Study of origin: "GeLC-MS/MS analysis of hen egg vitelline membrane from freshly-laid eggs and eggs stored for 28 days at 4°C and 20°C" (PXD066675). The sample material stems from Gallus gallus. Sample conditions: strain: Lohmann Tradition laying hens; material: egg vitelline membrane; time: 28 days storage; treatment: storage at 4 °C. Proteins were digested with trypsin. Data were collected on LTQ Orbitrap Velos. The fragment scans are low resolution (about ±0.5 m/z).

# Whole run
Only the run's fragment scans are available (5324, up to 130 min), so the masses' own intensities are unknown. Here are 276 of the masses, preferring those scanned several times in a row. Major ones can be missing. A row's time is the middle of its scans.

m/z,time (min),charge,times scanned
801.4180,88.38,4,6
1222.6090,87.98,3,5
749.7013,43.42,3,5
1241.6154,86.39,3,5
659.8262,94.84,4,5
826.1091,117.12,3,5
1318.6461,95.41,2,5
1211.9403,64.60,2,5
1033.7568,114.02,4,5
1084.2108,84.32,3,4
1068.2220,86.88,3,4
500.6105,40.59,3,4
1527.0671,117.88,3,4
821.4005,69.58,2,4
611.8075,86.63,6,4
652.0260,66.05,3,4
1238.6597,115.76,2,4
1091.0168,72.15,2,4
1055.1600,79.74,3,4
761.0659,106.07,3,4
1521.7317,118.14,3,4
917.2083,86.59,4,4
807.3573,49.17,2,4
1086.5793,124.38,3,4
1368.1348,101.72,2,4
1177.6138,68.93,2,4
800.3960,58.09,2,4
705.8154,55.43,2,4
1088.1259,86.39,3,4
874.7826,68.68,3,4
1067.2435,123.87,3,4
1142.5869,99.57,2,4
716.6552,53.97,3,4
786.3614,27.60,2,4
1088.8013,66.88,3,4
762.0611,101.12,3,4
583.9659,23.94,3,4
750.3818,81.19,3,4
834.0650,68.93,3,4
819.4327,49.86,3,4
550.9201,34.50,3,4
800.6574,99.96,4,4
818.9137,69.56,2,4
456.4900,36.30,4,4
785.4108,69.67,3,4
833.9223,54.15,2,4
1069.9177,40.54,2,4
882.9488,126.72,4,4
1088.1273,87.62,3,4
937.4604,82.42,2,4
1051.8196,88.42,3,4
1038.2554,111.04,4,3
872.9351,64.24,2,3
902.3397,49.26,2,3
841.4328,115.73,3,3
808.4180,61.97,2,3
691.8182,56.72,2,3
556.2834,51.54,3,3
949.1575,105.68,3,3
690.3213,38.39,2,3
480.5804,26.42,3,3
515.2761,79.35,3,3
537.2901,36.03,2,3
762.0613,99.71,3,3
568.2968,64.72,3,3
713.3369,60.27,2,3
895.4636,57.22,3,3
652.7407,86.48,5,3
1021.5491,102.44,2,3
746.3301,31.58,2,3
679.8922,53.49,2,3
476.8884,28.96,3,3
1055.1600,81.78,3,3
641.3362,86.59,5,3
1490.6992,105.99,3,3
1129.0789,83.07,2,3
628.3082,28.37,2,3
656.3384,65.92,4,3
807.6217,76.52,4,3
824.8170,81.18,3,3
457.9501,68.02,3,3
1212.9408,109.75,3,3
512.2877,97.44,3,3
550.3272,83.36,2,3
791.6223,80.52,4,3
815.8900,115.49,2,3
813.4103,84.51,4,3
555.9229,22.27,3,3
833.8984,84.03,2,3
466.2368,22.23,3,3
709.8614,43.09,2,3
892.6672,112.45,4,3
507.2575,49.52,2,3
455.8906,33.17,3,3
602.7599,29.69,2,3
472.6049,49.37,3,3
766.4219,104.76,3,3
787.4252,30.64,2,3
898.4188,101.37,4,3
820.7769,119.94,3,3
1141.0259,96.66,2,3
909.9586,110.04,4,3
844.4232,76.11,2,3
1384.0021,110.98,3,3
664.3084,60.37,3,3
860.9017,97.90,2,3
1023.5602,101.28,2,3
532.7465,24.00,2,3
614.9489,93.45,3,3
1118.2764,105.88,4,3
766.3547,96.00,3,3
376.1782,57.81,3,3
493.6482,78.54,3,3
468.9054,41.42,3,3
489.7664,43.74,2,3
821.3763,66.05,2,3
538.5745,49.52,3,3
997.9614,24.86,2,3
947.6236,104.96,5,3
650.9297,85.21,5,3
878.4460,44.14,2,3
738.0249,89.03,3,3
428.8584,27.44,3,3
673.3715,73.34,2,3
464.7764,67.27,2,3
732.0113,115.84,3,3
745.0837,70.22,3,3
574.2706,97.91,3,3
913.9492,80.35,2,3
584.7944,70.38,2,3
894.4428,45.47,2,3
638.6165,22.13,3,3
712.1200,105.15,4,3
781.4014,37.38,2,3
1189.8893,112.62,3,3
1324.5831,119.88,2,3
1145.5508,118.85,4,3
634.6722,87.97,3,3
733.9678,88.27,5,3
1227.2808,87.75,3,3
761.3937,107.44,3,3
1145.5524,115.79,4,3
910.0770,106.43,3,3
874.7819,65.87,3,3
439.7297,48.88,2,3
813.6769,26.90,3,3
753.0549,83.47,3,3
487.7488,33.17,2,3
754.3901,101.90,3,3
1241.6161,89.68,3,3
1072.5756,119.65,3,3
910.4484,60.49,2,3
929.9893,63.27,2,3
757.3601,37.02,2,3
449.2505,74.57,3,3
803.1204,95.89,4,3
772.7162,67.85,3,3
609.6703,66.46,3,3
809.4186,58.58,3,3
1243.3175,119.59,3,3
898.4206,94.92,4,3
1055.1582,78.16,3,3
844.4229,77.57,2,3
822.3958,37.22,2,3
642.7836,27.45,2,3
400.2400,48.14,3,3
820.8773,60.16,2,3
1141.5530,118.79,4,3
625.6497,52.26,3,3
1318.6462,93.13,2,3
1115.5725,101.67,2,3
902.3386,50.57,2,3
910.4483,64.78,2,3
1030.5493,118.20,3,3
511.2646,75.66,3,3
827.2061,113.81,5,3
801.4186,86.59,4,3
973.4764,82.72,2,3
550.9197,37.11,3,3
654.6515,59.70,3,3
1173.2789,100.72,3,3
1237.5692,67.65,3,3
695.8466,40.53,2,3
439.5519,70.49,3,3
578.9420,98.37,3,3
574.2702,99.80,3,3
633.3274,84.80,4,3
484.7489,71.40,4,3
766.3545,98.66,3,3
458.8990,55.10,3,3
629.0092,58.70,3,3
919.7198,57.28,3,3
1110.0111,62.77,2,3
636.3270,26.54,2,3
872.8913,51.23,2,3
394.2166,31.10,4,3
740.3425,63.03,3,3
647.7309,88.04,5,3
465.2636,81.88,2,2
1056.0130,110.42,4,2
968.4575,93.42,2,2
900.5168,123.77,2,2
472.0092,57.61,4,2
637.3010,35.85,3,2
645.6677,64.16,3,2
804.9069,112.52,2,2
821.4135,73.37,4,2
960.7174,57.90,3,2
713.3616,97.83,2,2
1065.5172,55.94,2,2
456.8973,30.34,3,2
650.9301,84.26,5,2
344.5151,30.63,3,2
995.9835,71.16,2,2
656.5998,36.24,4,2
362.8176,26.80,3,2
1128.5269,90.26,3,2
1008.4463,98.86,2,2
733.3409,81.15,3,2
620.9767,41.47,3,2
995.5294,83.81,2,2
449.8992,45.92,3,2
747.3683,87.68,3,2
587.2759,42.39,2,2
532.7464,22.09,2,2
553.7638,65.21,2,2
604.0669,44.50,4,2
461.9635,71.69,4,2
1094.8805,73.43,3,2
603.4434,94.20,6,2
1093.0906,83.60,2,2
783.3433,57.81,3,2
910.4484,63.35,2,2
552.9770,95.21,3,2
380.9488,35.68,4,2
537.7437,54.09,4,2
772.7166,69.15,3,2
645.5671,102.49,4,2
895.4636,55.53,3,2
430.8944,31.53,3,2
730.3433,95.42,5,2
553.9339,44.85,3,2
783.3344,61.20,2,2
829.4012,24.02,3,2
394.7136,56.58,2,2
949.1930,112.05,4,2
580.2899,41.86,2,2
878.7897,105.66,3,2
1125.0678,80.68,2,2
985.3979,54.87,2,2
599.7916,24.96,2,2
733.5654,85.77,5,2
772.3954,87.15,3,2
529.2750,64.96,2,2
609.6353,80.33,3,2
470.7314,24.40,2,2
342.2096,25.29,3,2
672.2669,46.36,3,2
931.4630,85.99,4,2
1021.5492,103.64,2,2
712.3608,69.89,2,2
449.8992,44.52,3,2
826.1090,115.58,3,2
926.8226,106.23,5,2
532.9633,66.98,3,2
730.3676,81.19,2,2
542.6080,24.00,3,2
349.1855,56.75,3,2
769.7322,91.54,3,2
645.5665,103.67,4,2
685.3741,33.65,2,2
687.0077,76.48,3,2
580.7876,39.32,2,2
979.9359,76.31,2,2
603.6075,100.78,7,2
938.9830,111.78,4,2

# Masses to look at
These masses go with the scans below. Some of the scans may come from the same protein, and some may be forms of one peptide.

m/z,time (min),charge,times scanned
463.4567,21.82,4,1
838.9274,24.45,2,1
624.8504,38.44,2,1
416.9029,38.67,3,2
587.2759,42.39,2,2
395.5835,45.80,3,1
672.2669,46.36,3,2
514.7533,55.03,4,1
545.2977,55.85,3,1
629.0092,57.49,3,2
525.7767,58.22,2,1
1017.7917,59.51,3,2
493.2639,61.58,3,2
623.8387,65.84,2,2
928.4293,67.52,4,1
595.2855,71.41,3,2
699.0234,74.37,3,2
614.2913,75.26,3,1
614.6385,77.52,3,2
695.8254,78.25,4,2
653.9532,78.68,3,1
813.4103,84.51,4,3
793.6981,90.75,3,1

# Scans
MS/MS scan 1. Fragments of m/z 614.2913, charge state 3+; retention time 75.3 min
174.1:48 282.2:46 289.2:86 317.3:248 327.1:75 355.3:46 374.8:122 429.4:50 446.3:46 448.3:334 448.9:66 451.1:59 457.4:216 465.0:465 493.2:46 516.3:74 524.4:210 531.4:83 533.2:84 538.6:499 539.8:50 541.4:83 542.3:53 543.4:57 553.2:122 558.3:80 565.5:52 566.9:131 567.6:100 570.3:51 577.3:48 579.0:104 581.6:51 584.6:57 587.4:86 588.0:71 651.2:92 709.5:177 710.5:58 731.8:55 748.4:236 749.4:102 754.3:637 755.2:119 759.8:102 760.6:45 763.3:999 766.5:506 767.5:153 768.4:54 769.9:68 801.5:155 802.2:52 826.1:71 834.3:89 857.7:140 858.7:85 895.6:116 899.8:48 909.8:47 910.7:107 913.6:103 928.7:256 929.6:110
Peptide matches: {"(+57.02)-VC(+57.02)PKPFAAFGTC(+57.02)SWR": "85%"}
Protein: Gallinacin-11 (GAL11, Q6IV20)
Peak annotations:
317.3  b_2
355.3  y_5(2+)
429.4  b_7(2+)
448.3  y_3
457.4  y_7(2+)
465.0  b_8(2+)
524.4  b_4-18
538.6  b_9(2+)
566.9  b_10(2+)
709.5  y_5
710.5  y_5 isotope
748.4  y_6-18
749.4  y_6-18 isotope
754.3  y_13-18(2+)
763.3  y_13(2+)
766.5  y_6
767.5  y_6 isotope
834.3  b_14(2+) or y_14-18(2+)
857.7  b_7
858.7  b_7 isotope
895.6  y_7-18
910.7  b_8-18
913.6  y_7
928.7  b_8
929.6  b_8 isotope

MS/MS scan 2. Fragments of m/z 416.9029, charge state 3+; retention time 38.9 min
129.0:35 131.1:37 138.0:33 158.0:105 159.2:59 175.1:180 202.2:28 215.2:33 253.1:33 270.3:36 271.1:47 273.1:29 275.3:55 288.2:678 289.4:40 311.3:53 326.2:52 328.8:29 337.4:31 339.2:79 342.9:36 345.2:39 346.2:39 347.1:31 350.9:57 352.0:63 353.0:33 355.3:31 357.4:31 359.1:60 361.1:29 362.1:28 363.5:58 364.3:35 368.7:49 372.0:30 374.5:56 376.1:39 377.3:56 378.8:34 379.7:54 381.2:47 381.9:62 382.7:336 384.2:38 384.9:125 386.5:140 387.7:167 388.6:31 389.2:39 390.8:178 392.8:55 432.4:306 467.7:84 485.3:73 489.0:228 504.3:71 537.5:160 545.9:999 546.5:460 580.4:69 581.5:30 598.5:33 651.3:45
Peptide matches: {"GTNLVLFNDKK": "99%"}
Protein: Mucin-5B (MUC5B, Q98UI9)
Peak annotations:
273.1  b_3
275.3  y_2
382.7  y_6(2+)
386.5  b_4
432.4  y_7(2+)
485.3  b_5
489.0  y_8(2+)
504.3  y_4
545.9  y_9(2+)
598.5  b_6
651.3  y_5

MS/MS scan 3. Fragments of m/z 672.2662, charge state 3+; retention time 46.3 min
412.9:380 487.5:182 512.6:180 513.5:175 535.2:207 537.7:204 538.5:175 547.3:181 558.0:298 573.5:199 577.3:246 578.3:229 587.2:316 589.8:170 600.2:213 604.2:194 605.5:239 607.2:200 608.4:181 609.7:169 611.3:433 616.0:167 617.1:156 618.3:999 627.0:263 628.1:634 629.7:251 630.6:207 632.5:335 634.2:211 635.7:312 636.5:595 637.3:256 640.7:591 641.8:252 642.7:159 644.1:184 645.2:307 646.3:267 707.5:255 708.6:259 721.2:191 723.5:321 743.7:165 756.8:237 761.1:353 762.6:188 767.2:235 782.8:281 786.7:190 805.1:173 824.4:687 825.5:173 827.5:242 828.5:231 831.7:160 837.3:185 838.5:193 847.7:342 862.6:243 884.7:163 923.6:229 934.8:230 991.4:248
Peptide matches: {"LDDPC(+57.02)C(+57.02)TETVC(+57.02)EC(+57.02)DIK": "90%"}
Protein: Mucin-5B (MUC5B, Q98UI9)
Peak annotations:
412.9  y_6(2+)
512.6  y_8(2+)
535.2  y_4
577.3  y_9(2+)
587.2  b_10-18(2+)
628.1  y_10(2+)
761.1  b_6
824.4  y_6
825.5  y_6 isotope
934.8  b_15(2+)
991.4  b_8

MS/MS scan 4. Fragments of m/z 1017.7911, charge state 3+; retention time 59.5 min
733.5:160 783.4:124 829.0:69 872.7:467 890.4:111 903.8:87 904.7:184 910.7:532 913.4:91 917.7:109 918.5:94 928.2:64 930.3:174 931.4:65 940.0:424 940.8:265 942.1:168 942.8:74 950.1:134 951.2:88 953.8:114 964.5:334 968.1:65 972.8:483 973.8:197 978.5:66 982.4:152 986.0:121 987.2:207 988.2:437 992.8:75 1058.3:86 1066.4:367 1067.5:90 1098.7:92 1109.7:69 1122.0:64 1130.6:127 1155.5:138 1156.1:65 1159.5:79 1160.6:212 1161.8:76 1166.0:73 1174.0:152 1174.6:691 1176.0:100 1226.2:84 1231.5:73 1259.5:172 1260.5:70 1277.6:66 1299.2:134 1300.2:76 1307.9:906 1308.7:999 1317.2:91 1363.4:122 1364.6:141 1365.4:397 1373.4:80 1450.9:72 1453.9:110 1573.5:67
Peptide matches: {"YC(+57.02)NPGISEPVKIENYQHC(+57.02)EPSELC(+57.02)K": "99%"}
Protein: Mucin-5B (MUC5B, Q98UI9)
Peak annotations:
733.5  y_6
903.8  y_14(2+)
968.1  y_15(2+)
1066.4  y_17(2+)
1130.6  y_18(2+)
1159.5  y_9
1174.0  y_19(2+)
1259.5  y_21(2+)
1307.9  y_22(2+)
1373.4  b_23(2+)

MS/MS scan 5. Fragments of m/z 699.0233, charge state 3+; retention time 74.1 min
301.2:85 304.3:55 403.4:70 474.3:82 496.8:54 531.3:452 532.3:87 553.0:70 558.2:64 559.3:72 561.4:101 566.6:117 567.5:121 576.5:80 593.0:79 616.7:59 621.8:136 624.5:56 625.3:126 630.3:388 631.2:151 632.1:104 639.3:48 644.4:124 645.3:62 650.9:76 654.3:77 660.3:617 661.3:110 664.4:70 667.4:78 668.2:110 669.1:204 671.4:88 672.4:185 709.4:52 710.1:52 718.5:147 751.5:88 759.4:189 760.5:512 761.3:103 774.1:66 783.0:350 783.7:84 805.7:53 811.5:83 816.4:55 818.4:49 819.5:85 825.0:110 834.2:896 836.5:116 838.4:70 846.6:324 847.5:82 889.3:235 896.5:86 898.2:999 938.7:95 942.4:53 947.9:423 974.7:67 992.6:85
Peptide matches: {"SNVQFLFREQSVEGAVER": "99%"}
Protein: Retinoic acid receptor responder protein 2 (A0A0K0PUH6)
Peak annotations:
301.2  b_3
304.3  y_2
403.4  y_3
474.3  y_4
496.8  b_8(2+)
531.3  y_5
532.3  y_5 isotope
558.2  b_5-18
559.3  b_5-17
561.4  b_9(2+)
625.3  b_10(2+)
630.3  y_11(2+)
660.3  y_6
661.3  y_6 isotope
669.1  b_11(2+)
671.4  b_6-18
672.4  b_6-17
709.4  b_12-18(2+)
718.5  b_12(2+)
751.5  y_13-18(2+)
759.4  y_7
760.5  y_13(2+)
783.0  b_13(2+)
811.5  b_14(2+)
818.4  b_7-18
819.5  b_7-17
825.0  y_14-18(2+)
834.2  y_14(2+)
836.5  b_7
846.6  y_8
847.5  y_8 isotope
896.5  b_16(2+)
898.2  y_15(2+)
938.7  y_16-18(2+)
947.9  y_16(2+)
992.6  b_8

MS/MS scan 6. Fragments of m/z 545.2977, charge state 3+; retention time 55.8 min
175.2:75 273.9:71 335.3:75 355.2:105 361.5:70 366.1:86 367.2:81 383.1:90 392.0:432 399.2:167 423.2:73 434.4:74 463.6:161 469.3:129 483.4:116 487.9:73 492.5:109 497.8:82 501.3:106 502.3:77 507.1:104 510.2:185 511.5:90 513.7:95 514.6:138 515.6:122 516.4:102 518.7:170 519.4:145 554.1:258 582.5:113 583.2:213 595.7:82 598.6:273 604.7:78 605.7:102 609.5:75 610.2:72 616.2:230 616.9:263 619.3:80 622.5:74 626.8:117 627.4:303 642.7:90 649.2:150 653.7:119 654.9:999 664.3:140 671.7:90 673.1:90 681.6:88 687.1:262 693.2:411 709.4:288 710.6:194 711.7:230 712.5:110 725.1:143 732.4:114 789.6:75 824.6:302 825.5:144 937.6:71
Peptide matches: {"RVVKDVLDYFHSR": "99%"}
Protein: Retinoic acid receptor responder protein 2 (A0A0K0PUH6)
Peak annotations:
175.2  y_1
273.9  y_4(2+)
355.2  b_3 or y_5(2+)
399.2  y_3
463.6  b_8(2+)
469.3  y_7(2+)
483.4  b_4
598.6  b_5
609.5  b_10-18(2+)
687.1  b_11(2+)
709.4  y_5
824.6  y_6
825.5  y_6 isotope
937.6  y_7

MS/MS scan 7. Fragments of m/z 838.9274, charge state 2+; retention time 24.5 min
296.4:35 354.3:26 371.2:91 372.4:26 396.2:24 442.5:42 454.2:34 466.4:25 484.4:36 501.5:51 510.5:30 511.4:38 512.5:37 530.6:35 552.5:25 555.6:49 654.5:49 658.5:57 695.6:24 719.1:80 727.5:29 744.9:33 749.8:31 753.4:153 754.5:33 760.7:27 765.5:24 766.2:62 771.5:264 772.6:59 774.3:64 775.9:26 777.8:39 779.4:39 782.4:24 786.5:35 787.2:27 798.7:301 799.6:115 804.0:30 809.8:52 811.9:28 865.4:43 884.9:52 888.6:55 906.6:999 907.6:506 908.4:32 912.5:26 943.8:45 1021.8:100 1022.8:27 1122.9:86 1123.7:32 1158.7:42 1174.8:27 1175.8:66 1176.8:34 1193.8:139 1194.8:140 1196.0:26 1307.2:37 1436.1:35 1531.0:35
Peptide matches: {"IQEIATDPGAEKNYK": "99%"}
Protein: Mucin-5B (MUC5B, Q98UI9)
Peak annotations:
354.3  b_3-17
371.2  b_3
372.4  b_3 isotope
466.4  b_4-18
484.4  b_4
552.5  y_4
555.6  b_5
753.4  b_7-18
771.5  b_7
772.6  b_7 isotope
809.8  y_7
888.6  y_8-18
906.6  y_8
907.6  y_8 isotope
1021.8  y_9
1022.8  y_9 isotope
1122.9  y_10
1175.8  y_11-18
1193.8  y_11
1436.1  y_13
1531.0  b_14

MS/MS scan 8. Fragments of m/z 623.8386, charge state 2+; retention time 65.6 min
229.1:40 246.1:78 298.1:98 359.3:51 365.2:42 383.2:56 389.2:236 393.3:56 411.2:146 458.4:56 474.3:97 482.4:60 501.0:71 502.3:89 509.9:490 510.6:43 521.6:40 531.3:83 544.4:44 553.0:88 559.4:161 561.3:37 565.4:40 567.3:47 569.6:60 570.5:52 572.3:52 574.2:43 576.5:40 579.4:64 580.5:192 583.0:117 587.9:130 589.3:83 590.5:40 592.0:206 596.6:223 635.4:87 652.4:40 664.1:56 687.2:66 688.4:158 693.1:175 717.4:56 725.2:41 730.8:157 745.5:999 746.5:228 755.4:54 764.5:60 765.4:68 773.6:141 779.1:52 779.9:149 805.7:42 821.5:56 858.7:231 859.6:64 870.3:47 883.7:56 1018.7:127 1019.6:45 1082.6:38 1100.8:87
Peptide matches: {"LDC(+57.02)IGETVLVK": "99%"}
Protein: Mucin-5B (MUC5B, Q98UI9)
Peak annotations:
246.1  y_2
359.3  y_3
389.2  b_3
458.4  y_4
474.3  a_4
502.3  b_4
509.9  y_9(2+)
559.4  b_5 or y_5
567.3  y_10(2+)
688.4  b_6 or y_6
745.5  y_7
746.5  y_7 isotope
858.7  y_8
859.6  y_8 isotope
1018.7  y_9
1019.6  y_9 isotope
1082.6  b_10-18
1100.8  b_10

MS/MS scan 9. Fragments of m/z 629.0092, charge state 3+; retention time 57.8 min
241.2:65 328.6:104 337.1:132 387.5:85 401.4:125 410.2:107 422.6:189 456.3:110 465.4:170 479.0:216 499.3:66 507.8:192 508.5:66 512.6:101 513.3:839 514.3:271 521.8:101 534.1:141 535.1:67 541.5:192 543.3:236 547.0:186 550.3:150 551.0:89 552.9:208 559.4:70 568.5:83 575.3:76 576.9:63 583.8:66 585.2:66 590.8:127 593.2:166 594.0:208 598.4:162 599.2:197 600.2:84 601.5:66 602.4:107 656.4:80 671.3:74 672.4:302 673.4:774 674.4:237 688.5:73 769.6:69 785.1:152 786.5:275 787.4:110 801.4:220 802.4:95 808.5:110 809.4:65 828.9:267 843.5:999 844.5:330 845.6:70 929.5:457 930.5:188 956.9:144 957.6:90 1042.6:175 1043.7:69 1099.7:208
Peptide matches: {"IRC(+57.02)LEEQLGLC(+57.02)PLKR": "99%"}
Protein: Gallinacin-11 (GAL11, Q6IV20)
Peak annotations:
401.4  b_6(2+)
422.6  y_7(2+)
456.3  b_7-18(2+)
465.4  b_7(2+)
479.0  y_8(2+)
513.3  y_4
514.3  y_4 isotope
521.8  b_8(2+)
541.5  b_9-18(2+)
543.3  b_4
550.3  b_9(2+)
656.4  y_5-17
672.4  b_5
673.4  y_5
674.4  y_5 isotope
786.5  y_6
787.4  y_6 isotope
801.4  b_6
802.4  b_6 isotope
808.5  y_13(2+)
843.5  y_7
844.5  y_7 isotope
929.5  b_7
930.5  b_7 isotope
1042.6  b_8
1043.7  b_8 isotope
1099.7  b_9

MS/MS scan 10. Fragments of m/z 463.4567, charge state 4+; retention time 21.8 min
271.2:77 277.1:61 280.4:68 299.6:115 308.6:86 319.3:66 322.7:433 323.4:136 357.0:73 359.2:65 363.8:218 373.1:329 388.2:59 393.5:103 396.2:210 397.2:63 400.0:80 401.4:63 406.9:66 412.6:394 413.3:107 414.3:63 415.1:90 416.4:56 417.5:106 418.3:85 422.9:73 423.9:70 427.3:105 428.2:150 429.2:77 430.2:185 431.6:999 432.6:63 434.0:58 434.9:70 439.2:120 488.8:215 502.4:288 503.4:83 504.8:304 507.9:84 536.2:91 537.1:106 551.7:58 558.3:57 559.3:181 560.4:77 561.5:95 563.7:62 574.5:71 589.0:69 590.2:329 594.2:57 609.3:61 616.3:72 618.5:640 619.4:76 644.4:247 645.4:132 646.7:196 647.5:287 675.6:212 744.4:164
Peptide matches: {"EENGEGYEKAPSYSYK": "99%"}
Protein: MCF.2 cell line derived transforming sequence like (MCF2L, A0A8V0YX46)
Peak annotations:
373.1  b_3
412.6  y_10(3+)
430.2  b_4
431.6  y_11(3+)
537.1  y_9(2+)
559.3  b_5
616.3  b_6
618.5  y_10(2+)
646.7  b_12(2+) or y_11(2+)
647.5  y_5
744.4  y_6

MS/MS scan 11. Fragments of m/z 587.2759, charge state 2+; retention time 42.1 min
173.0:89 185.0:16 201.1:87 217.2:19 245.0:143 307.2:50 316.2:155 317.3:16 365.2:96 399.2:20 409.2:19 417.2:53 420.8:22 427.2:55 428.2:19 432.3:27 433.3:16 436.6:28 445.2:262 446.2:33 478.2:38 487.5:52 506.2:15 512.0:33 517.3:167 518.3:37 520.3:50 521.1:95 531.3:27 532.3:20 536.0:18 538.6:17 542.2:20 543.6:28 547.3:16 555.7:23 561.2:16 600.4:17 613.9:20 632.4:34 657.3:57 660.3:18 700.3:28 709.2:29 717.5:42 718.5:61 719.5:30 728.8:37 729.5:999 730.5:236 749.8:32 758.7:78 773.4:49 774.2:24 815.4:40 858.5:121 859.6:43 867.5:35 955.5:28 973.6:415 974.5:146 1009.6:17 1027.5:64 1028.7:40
Peptide matches: {"SLDEPDPLC(+57.02)K": "99%"}
Protein: Mucin-5B (MUC5B, Q98UI9)
Peak annotations:
173.0  a_2
201.1  b_2
307.2  y_2
316.2  b_3
365.2  y_6(2+)
417.2  a_4
427.2  b_4-18
428.2  b_4-18 isotope
445.2  b_4
446.2  b_4 isotope
487.5  y_8(2+)
517.3  y_4
518.3  y_4 isotope
542.2  b_5
632.4  y_5
657.3  b_6
729.5  y_6
730.5  y_6 isotope
858.5  y_7
859.6  y_7 isotope
867.5  b_8
955.5  y_8-18
973.6  y_8
974.5  y_8 isotope
1027.5  b_9
1028.7  b_9 isotope

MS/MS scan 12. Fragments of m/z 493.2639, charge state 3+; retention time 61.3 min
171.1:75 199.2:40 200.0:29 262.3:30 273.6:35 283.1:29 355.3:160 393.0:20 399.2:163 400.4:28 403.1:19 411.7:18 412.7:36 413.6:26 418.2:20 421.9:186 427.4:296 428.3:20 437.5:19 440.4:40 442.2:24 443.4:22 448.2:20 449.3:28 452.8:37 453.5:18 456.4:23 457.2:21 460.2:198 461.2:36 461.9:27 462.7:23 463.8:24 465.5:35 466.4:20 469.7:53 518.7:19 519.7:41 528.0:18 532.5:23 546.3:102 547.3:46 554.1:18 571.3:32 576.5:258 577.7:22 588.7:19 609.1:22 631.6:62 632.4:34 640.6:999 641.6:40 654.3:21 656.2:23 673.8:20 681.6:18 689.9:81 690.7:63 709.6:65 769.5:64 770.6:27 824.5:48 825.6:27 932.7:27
Against scan 6, this peptide measures about 156.10 Da lighter. The peaks in common include that scan's y_3 and y_6. Moved by the same mass, divided by the ion's charge: that scan's b_5 to 442.2 (b_4 here), b_11(2+) to 609.1 (b_10(2+) here).
Peptide matches: {"VVKDVLDYFHSR": "99%"}
Protein: Retinoic acid receptor responder protein 2 (A0A0K0PUH6)
Peak annotations:
199.2  b_2
262.3  y_2
355.3  y_5(2+)
399.2  y_3
400.4  y_3 isotope
412.7  y_6(2+)
427.4  y_10(3+)
442.2  b_4
460.2  y_7-18(2+) or y_11(3+)
546.3  y_4
547.3  y_4 isotope
576.5  y_9(2+)
609.1  b_10(2+)
640.6  y_10(2+)
689.9  y_11(2+)
769.5  b_7
770.6  b_7 isotope
824.5  y_6
825.6  y_6 isotope

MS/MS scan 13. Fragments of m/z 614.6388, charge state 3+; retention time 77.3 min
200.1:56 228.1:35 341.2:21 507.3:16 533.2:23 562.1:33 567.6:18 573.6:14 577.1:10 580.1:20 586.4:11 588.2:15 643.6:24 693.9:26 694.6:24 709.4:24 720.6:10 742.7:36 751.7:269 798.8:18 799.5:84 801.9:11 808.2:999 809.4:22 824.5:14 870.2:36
Peptide matches: {"NIIDTYGKIDSDFQGR": "99%"}
Protein: Polymeric immunoglobulin receptor (PIGR, A0A8V1ACV0)
Peak annotations:
228.1  b_2
341.2  b_3
507.3  y_4
562.1  y_10(2+)
643.6  y_11(2+)
693.9  y_12(2+)
709.4  y_6
751.7  y_13(2+)
808.2  y_14(2+)

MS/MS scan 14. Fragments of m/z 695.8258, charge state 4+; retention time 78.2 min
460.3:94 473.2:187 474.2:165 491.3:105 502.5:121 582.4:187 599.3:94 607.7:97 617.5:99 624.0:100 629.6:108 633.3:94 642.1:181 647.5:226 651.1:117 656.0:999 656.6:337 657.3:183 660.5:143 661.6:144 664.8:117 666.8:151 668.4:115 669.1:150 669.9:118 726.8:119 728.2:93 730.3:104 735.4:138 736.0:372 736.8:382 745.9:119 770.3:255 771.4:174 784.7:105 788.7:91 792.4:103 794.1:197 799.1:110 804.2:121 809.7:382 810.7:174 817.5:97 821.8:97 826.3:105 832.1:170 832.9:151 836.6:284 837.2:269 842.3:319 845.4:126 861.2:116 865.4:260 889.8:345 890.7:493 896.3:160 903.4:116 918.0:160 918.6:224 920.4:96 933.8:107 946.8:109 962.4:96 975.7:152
Peptide matches: {"IC(+57.02)KAPC(+57.02)TDGC(+57.02)FC(+57.02)PPGTILDDLGGKK": "99%"}
Protein: Mucin-5B (MUC5B, Q98UI9)
Peak annotations:
473.2  b_4
502.5  y_5 or b_9(2+)
617.5  y_6
656.0  y_13(2+) or b_11(2+)
730.3  b_6
736.0  y_14(2+) or b_12(2+)
809.7  y_15(2+)
845.4  y_8
889.8  y_16(2+) or y_24(3+)
918.0  y_17(2+)
975.7  y_18(2+)

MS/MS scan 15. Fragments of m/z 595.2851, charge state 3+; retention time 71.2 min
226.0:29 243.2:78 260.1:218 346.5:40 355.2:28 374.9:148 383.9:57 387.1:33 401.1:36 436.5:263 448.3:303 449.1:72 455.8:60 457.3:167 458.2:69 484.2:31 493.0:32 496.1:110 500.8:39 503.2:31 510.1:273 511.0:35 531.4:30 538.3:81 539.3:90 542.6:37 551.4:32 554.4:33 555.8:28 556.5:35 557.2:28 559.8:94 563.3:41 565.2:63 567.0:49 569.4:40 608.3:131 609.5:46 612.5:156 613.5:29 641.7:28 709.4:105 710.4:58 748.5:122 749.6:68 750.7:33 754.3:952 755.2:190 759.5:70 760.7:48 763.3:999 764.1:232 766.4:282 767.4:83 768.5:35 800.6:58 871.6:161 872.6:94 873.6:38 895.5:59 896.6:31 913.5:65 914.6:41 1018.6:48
Relative to scan 1, this peptide measures about 57.02 Da lighter. The peaks in common include that scan's y_3, y_5, y_6, y_7 and y_13(2+). Shifted by that mass, divided by the ion's charge: scan 1's b_2 to 260.1, b_7 to 800.6, b_8 to 871.6, b_8(2+) to 436.5, b_9(2+) to 510.1.
Peptide matches: {"VC(+57.02)PKPFAAFGTC(+57.02)SWR": "99%"}
Protein: Gallinacin-11 (GAL11, Q6IV20)
Peak annotations:
260.1  b_2
436.5  b_8(2+)
448.3  y_3
449.1  y_3 isotope
457.3  y_7(2+) or a_4
510.1  b_9(2+)
538.3  b_10(2+)
554.4  a_5
608.3  y_4
609.5  y_4 isotope
709.4  y_5
710.4  y_5 isotope
748.5  y_6-18
749.6  y_6-18 isotope
763.3  y_13(2+)
766.4  y_6
767.4  y_6 isotope
800.6  b_7
871.6  b_8
872.6  b_8 isotope
895.5  y_7-18
896.6  y_7-18 isotope
913.5  y_7
914.6  y_7 isotope
1018.6  b_9

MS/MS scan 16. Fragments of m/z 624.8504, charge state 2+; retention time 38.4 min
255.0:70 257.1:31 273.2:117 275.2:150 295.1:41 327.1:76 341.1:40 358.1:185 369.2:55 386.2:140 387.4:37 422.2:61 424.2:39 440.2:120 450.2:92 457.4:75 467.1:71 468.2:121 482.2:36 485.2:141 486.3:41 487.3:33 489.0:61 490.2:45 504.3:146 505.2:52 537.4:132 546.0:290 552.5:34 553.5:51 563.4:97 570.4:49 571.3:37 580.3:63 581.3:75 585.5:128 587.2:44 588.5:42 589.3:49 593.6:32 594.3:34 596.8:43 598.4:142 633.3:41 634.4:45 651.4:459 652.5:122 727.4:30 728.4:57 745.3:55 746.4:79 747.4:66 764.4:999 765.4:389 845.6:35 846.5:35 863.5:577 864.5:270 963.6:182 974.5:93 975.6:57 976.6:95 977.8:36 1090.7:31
Same neutral mass as scan 2, in a different charge state and at about the same time. Shared peaks include that scan's b_3, b_4, b_5, b_6, y_2, y_4, y_5 and y_9(2+).
Peptide matches: {"GTNLVLFNDKK": "99%"}
Protein: Mucin-5B (MUC5B, Q98UI9)
Peak annotations:
255.0  b_3-18
257.1  y_2-18
273.2  b_3
275.2  y_2
358.1  a_4
369.2  b_4-17
386.2  b_4
468.2  b_5-17
485.2  b_5
504.3  y_4
505.2  y_4 isotope
546.0  y_9(2+)
570.4  a_6
580.3  b_6-18
581.3  b_6-17
598.4  b_6
633.3  y_5-18
634.4  y_5-17
651.4  y_5
652.5  y_5 isotope
727.4  b_7-18
728.4  b_7-17
745.3  b_7
746.4  y_6-18
764.4  y_6
765.4  y_6 isotope
845.6  y_7-18
846.5  y_7-17
863.5  y_7
864.5  y_7 isotope
974.5  b_9
975.6  b_9 isotope
976.6  y_8
977.8  y_8 isotope
1090.7  y_9

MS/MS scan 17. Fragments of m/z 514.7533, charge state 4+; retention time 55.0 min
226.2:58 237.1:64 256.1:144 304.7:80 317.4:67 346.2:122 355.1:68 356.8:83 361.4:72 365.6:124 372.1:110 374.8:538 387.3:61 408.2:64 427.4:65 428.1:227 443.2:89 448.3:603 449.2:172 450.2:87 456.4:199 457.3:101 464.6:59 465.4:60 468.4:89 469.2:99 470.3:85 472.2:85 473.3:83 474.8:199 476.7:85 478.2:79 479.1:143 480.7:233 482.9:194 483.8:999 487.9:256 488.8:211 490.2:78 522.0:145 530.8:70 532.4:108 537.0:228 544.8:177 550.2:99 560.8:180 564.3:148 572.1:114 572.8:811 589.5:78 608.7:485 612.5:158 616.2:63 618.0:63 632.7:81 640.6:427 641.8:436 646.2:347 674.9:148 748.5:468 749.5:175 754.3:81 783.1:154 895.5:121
Compared with scan 1, the neutral mass is about 215.13 Da heavier. Recurring here: scan 1's y_3. Shifted by that mass, divided by the ion's charge: scan 1's b_2 to 532.4 (b_4 here), b_7(2+) to 537.0 (b_9(2+) here), b_8(2+) to 572.8 (b_10(2+) here), b_9(2+) to 646.2 (b_11(2+) here).
Peptide matches: {"(+57.02)-SKVC(+57.02)PKPFAAFGTC(+57.02)SWR": "65%", "SK(+57.02)VC(+57.02)PKPFAAFGTC(+57.02)SWR": "10%"}
The fragments leave the site open.
Protein: Gallinacin-11 (GAL11, Q6IV20), if the peptide is right
Peak annotations (first sequence):
256.1  b_2-17
304.7  y_4(2+)
372.1  b_3
448.3  y_3
449.2  y_3 isotope
483.8  b_13(3+) or y_8-18(2+)
532.4  b_4
537.0  b_9(2+)
572.8  b_10(2+)
646.2  b_11(2+)

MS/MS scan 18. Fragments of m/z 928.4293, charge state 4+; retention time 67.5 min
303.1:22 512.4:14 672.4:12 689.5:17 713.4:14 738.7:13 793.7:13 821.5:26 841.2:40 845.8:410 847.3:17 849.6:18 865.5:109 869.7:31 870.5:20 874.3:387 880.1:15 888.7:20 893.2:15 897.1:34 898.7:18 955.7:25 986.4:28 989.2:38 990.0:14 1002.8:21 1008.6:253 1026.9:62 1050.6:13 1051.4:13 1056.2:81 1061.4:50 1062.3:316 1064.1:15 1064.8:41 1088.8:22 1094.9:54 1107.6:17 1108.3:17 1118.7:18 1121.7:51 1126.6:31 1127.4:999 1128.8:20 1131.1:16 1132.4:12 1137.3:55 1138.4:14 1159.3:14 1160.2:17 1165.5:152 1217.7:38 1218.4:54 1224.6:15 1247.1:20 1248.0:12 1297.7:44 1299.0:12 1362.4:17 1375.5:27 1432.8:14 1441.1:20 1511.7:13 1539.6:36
Peptide matches: {"AFNPVC(+57.02)GTDGVTYDNEC(+57.02)LLC(+57.02)AHKVEQGASVDKR": "99%"}
Protein: Ovomucoid (P01005)
Peak annotations:
303.1  y_2
865.5  y_22(3+)
897.1  y_16-18(2+)
955.7  y_25(3+)
986.4  y_17(2+)
1008.6  y_27(3+)
1165.5  y_20(2+)
1375.5  y_24(2+)

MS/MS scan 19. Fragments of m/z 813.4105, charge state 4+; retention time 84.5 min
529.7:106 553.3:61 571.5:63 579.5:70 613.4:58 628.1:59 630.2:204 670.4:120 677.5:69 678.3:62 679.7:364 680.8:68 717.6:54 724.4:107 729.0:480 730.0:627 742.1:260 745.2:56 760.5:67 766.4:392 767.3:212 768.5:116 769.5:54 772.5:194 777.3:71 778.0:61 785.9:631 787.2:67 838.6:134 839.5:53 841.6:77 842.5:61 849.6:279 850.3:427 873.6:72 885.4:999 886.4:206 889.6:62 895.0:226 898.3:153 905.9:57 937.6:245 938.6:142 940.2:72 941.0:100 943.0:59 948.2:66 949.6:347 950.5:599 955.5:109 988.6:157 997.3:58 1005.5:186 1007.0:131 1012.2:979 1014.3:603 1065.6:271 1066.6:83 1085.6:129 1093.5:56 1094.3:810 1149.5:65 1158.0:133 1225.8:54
Peptide matches: {"AAMAPLC(+57.02)AAPLC(+57.02)AALLC(+57.02)AAAGLGGLRC(+57.02)EAPPR": "35%"}
Protein: Saposin B-type domain-containing protein (LOC425940, A0A8V0X4I7), if the peptide is right
Peak annotations:
729.0  y_6
766.4  y_22(3+)
885.4  y_7 or y_17(2+)
949.6  b_19(2+)
1012.2  y_20(2+)

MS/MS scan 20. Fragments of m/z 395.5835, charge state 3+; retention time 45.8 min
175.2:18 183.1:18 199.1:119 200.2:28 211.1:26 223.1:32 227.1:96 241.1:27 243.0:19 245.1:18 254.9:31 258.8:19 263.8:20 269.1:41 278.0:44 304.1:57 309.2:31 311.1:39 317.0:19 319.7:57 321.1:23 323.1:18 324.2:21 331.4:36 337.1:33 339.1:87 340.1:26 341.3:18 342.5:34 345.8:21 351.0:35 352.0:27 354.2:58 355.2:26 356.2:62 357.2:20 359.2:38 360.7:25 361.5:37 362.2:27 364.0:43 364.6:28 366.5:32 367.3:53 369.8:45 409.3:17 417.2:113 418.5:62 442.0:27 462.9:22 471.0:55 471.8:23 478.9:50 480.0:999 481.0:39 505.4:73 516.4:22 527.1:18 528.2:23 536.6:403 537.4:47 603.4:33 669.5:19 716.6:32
Peptide matches: {"ILNKLSVLER": "99%"}
Protein: Angiotensin-converting enzyme (ACE, Q10751)
Peak annotations:
199.1  a_2
227.1  b_2
304.1  y_2
417.2  y_3
480.0  y_8(2+)
536.6  y_9(2+)
603.4  y_5

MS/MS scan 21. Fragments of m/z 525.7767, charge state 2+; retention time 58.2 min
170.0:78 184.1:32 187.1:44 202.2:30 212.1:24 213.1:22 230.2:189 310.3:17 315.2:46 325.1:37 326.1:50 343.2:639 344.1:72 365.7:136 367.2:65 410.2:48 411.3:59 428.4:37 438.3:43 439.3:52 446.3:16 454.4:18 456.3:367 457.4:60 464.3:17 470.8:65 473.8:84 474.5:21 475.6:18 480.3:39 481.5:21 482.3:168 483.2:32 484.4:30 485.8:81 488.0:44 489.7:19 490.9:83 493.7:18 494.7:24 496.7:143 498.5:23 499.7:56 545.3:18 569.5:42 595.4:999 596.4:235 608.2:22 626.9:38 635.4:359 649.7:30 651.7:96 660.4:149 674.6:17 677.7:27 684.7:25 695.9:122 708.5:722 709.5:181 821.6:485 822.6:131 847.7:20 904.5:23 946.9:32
Peptide matches: {"NDLILDGYK": "99%"}
Protein: Mucin-5B (MUC5B, Q98UI9)
Peak annotations:
202.2  a_2
212.1  b_2-18
230.2  b_2
310.3  y_2
315.2  a_3
325.1  b_3-18
326.1  b_3-17
343.2  b_3
367.2  y_3
411.3  y_7(2+)
438.3  b_4-18
439.3  b_4-17
456.3  b_4
457.4  b_4 isotope
464.3  y_4-18
482.3  y_4
483.2  y_4 isotope
569.5  b_5
595.4  y_5
596.4  y_5 isotope
708.5  y_6
709.5  y_6 isotope
821.6  y_7
822.6  y_7 isotope
904.5  b_8

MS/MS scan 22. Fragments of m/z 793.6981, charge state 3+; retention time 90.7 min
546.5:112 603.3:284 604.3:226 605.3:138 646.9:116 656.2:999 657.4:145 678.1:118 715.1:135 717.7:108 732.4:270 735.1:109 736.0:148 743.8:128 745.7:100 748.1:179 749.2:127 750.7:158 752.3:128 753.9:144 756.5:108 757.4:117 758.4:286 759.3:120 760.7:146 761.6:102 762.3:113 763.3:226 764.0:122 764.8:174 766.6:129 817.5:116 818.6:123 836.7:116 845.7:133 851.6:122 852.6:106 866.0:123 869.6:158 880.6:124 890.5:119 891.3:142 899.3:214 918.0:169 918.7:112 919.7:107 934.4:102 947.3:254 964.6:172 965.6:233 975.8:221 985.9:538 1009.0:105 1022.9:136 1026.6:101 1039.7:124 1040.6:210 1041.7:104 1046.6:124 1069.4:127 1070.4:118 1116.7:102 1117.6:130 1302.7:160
Peptide matches: {"APC(+57.02)TDGC(+57.02)FC(+57.02)PPGTILDDLGGKK": "90%"}
Protein: Mucin-5B (MUC5B, Q98UI9)
Peak annotations:
656.2  y_13(2+)
732.4  y_7
736.0  y_14(2+)
762.3  b_7
891.3  b_8-18
918.0  y_17(2+)
975.8  y_18(2+)
1069.4  b_9
1116.7  y_11

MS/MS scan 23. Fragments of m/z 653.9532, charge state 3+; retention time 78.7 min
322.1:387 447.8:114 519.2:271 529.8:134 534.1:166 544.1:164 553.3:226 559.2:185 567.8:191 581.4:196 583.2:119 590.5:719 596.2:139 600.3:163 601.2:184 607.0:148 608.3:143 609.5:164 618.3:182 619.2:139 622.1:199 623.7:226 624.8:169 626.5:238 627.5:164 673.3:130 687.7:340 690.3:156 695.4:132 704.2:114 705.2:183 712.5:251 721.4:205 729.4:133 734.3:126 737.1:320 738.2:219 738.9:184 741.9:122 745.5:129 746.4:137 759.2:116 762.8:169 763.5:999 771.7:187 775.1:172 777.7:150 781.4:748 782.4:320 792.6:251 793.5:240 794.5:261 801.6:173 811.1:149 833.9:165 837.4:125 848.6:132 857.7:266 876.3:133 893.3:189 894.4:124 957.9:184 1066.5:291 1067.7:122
Peptide matches: {"TSGLC(+57.02)GNFN(+0.98)NIQTDDFR": "65%", "TSGLC(+57.02)GNFNN(+0.98)IQTDDFR": "25%"}
The fragments leave the site open.
Protein: Mucin-5B (MUC5B, Q98UI9)
Peak annotations (first sequence):
322.1  y_2
519.2  b_5
590.5  b_11(2+)
690.3  b_7
721.4  y_12(2+)
781.4  y_6
782.4  y_6 isotope
801.6  y_13(2+)
837.4  b_8
893.3  b_16(2+)
1066.5  b_10

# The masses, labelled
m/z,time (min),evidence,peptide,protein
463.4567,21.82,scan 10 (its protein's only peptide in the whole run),EENGEGYEKAPSYSYK,MCF2L (rests on one peptide)
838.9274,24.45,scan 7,IQEIATDPGAEKNYK,MUC5B
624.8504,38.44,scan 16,GTNLVLFNDKK,MUC5B
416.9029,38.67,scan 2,GTNLVLFNDKK,MUC5B
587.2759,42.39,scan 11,SLDEPDPLC(+57.02)K,MUC5B
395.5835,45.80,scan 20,ILNKLSVLER,ACE
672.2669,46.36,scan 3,LDDPC(+57.02)C(+57.02)TETVC(+57.02)EC(+57.02)DIK,MUC5B
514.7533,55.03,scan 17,(+57.02)-SKVC(+57.02)PKPFAAFGTC(+57.02)SWR (uncertain),"GAL11, if the peptide is right"
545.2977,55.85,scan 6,RVVKDVLDYFHSR,Retinoic acid receptor responder protein 2 (A0A0K0PUH6)
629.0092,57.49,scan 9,IRC(+57.02)LEEQLGLC(+57.02)PLKR,GAL11
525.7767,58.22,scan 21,NDLILDGYK,MUC5B
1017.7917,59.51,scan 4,YC(+57.02)NPGISEPVKIENYQHC(+57.02)EPSELC(+57.02)K,MUC5B
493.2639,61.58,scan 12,VVKDVLDYFHSR,Retinoic acid receptor responder protein 2 (A0A0K0PUH6)
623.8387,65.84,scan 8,LDC(+57.02)IGETVLVK,MUC5B
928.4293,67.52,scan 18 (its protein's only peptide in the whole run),AFNPVC(+57.02)GTDGVTYDNEC(+57.02)LLC(+57.02)AHKVEQGASVDKR,Ovomucoid (P01005) (rests on one peptide)
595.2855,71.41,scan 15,VC(+57.02)PKPFAAFGTC(+57.02)SWR,GAL11
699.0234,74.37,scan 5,SNVQFLFREQSVEGAVER,Retinoic acid receptor responder protein 2 (A0A0K0PUH6)
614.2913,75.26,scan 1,(+57.02)-VC(+57.02)PKPFAAFGTC(+57.02)SWR,GAL11
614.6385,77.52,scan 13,NIIDTYGKIDSDFQGR,PIGR
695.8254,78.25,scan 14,IC(+57.02)KAPC(+57.02)TDGC(+57.02)FC(+57.02)PPGTILDDLGGKK,MUC5B
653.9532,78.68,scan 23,TSGLC(+57.02)GNFN(+0.98)NIQTDDFR (site uncertain),MUC5B
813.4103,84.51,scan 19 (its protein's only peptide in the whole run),AAMAPLC(+57.02)AAPLC(+57.02)AALLC(+57.02)AAAGLGGLRC(+57.02)EAPPR (only a guess),"Saposin B-type domain-containing protein (A0A8V0X4I7), if the peptide is right (rests on one peptide)"
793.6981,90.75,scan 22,APC(+57.02)TDGC(+57.02)FC(+57.02)PPGTILDDLGGKK,MUC5B

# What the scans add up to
- Scans 1, 9 and 15: 2 peptides of Gallinacin-11 (GAL11, Q6IV20). These scans cover residues 42-56 and 83-97 of its 104 residues. Scan 17 may belong here too.
- Scans 2, 3, 4, 7, 8, 11, 14, 16, 21, 22 and 23: 10 peptides of Mucin-5B (MUC5B, Q98UI9). These scans cover residues 175-183, 329-353, 530-546, 685-694, 752-762, 941-955, 1509-1519, 1611-1635 and 1821-1836 of its 2108 residues.
- Scans 5, 6 and 12: 3 peptides of Retinoic acid receptor responder protein 2 (A0A0K0PUH6). These scans cover residues 25-55 of its 162 residues.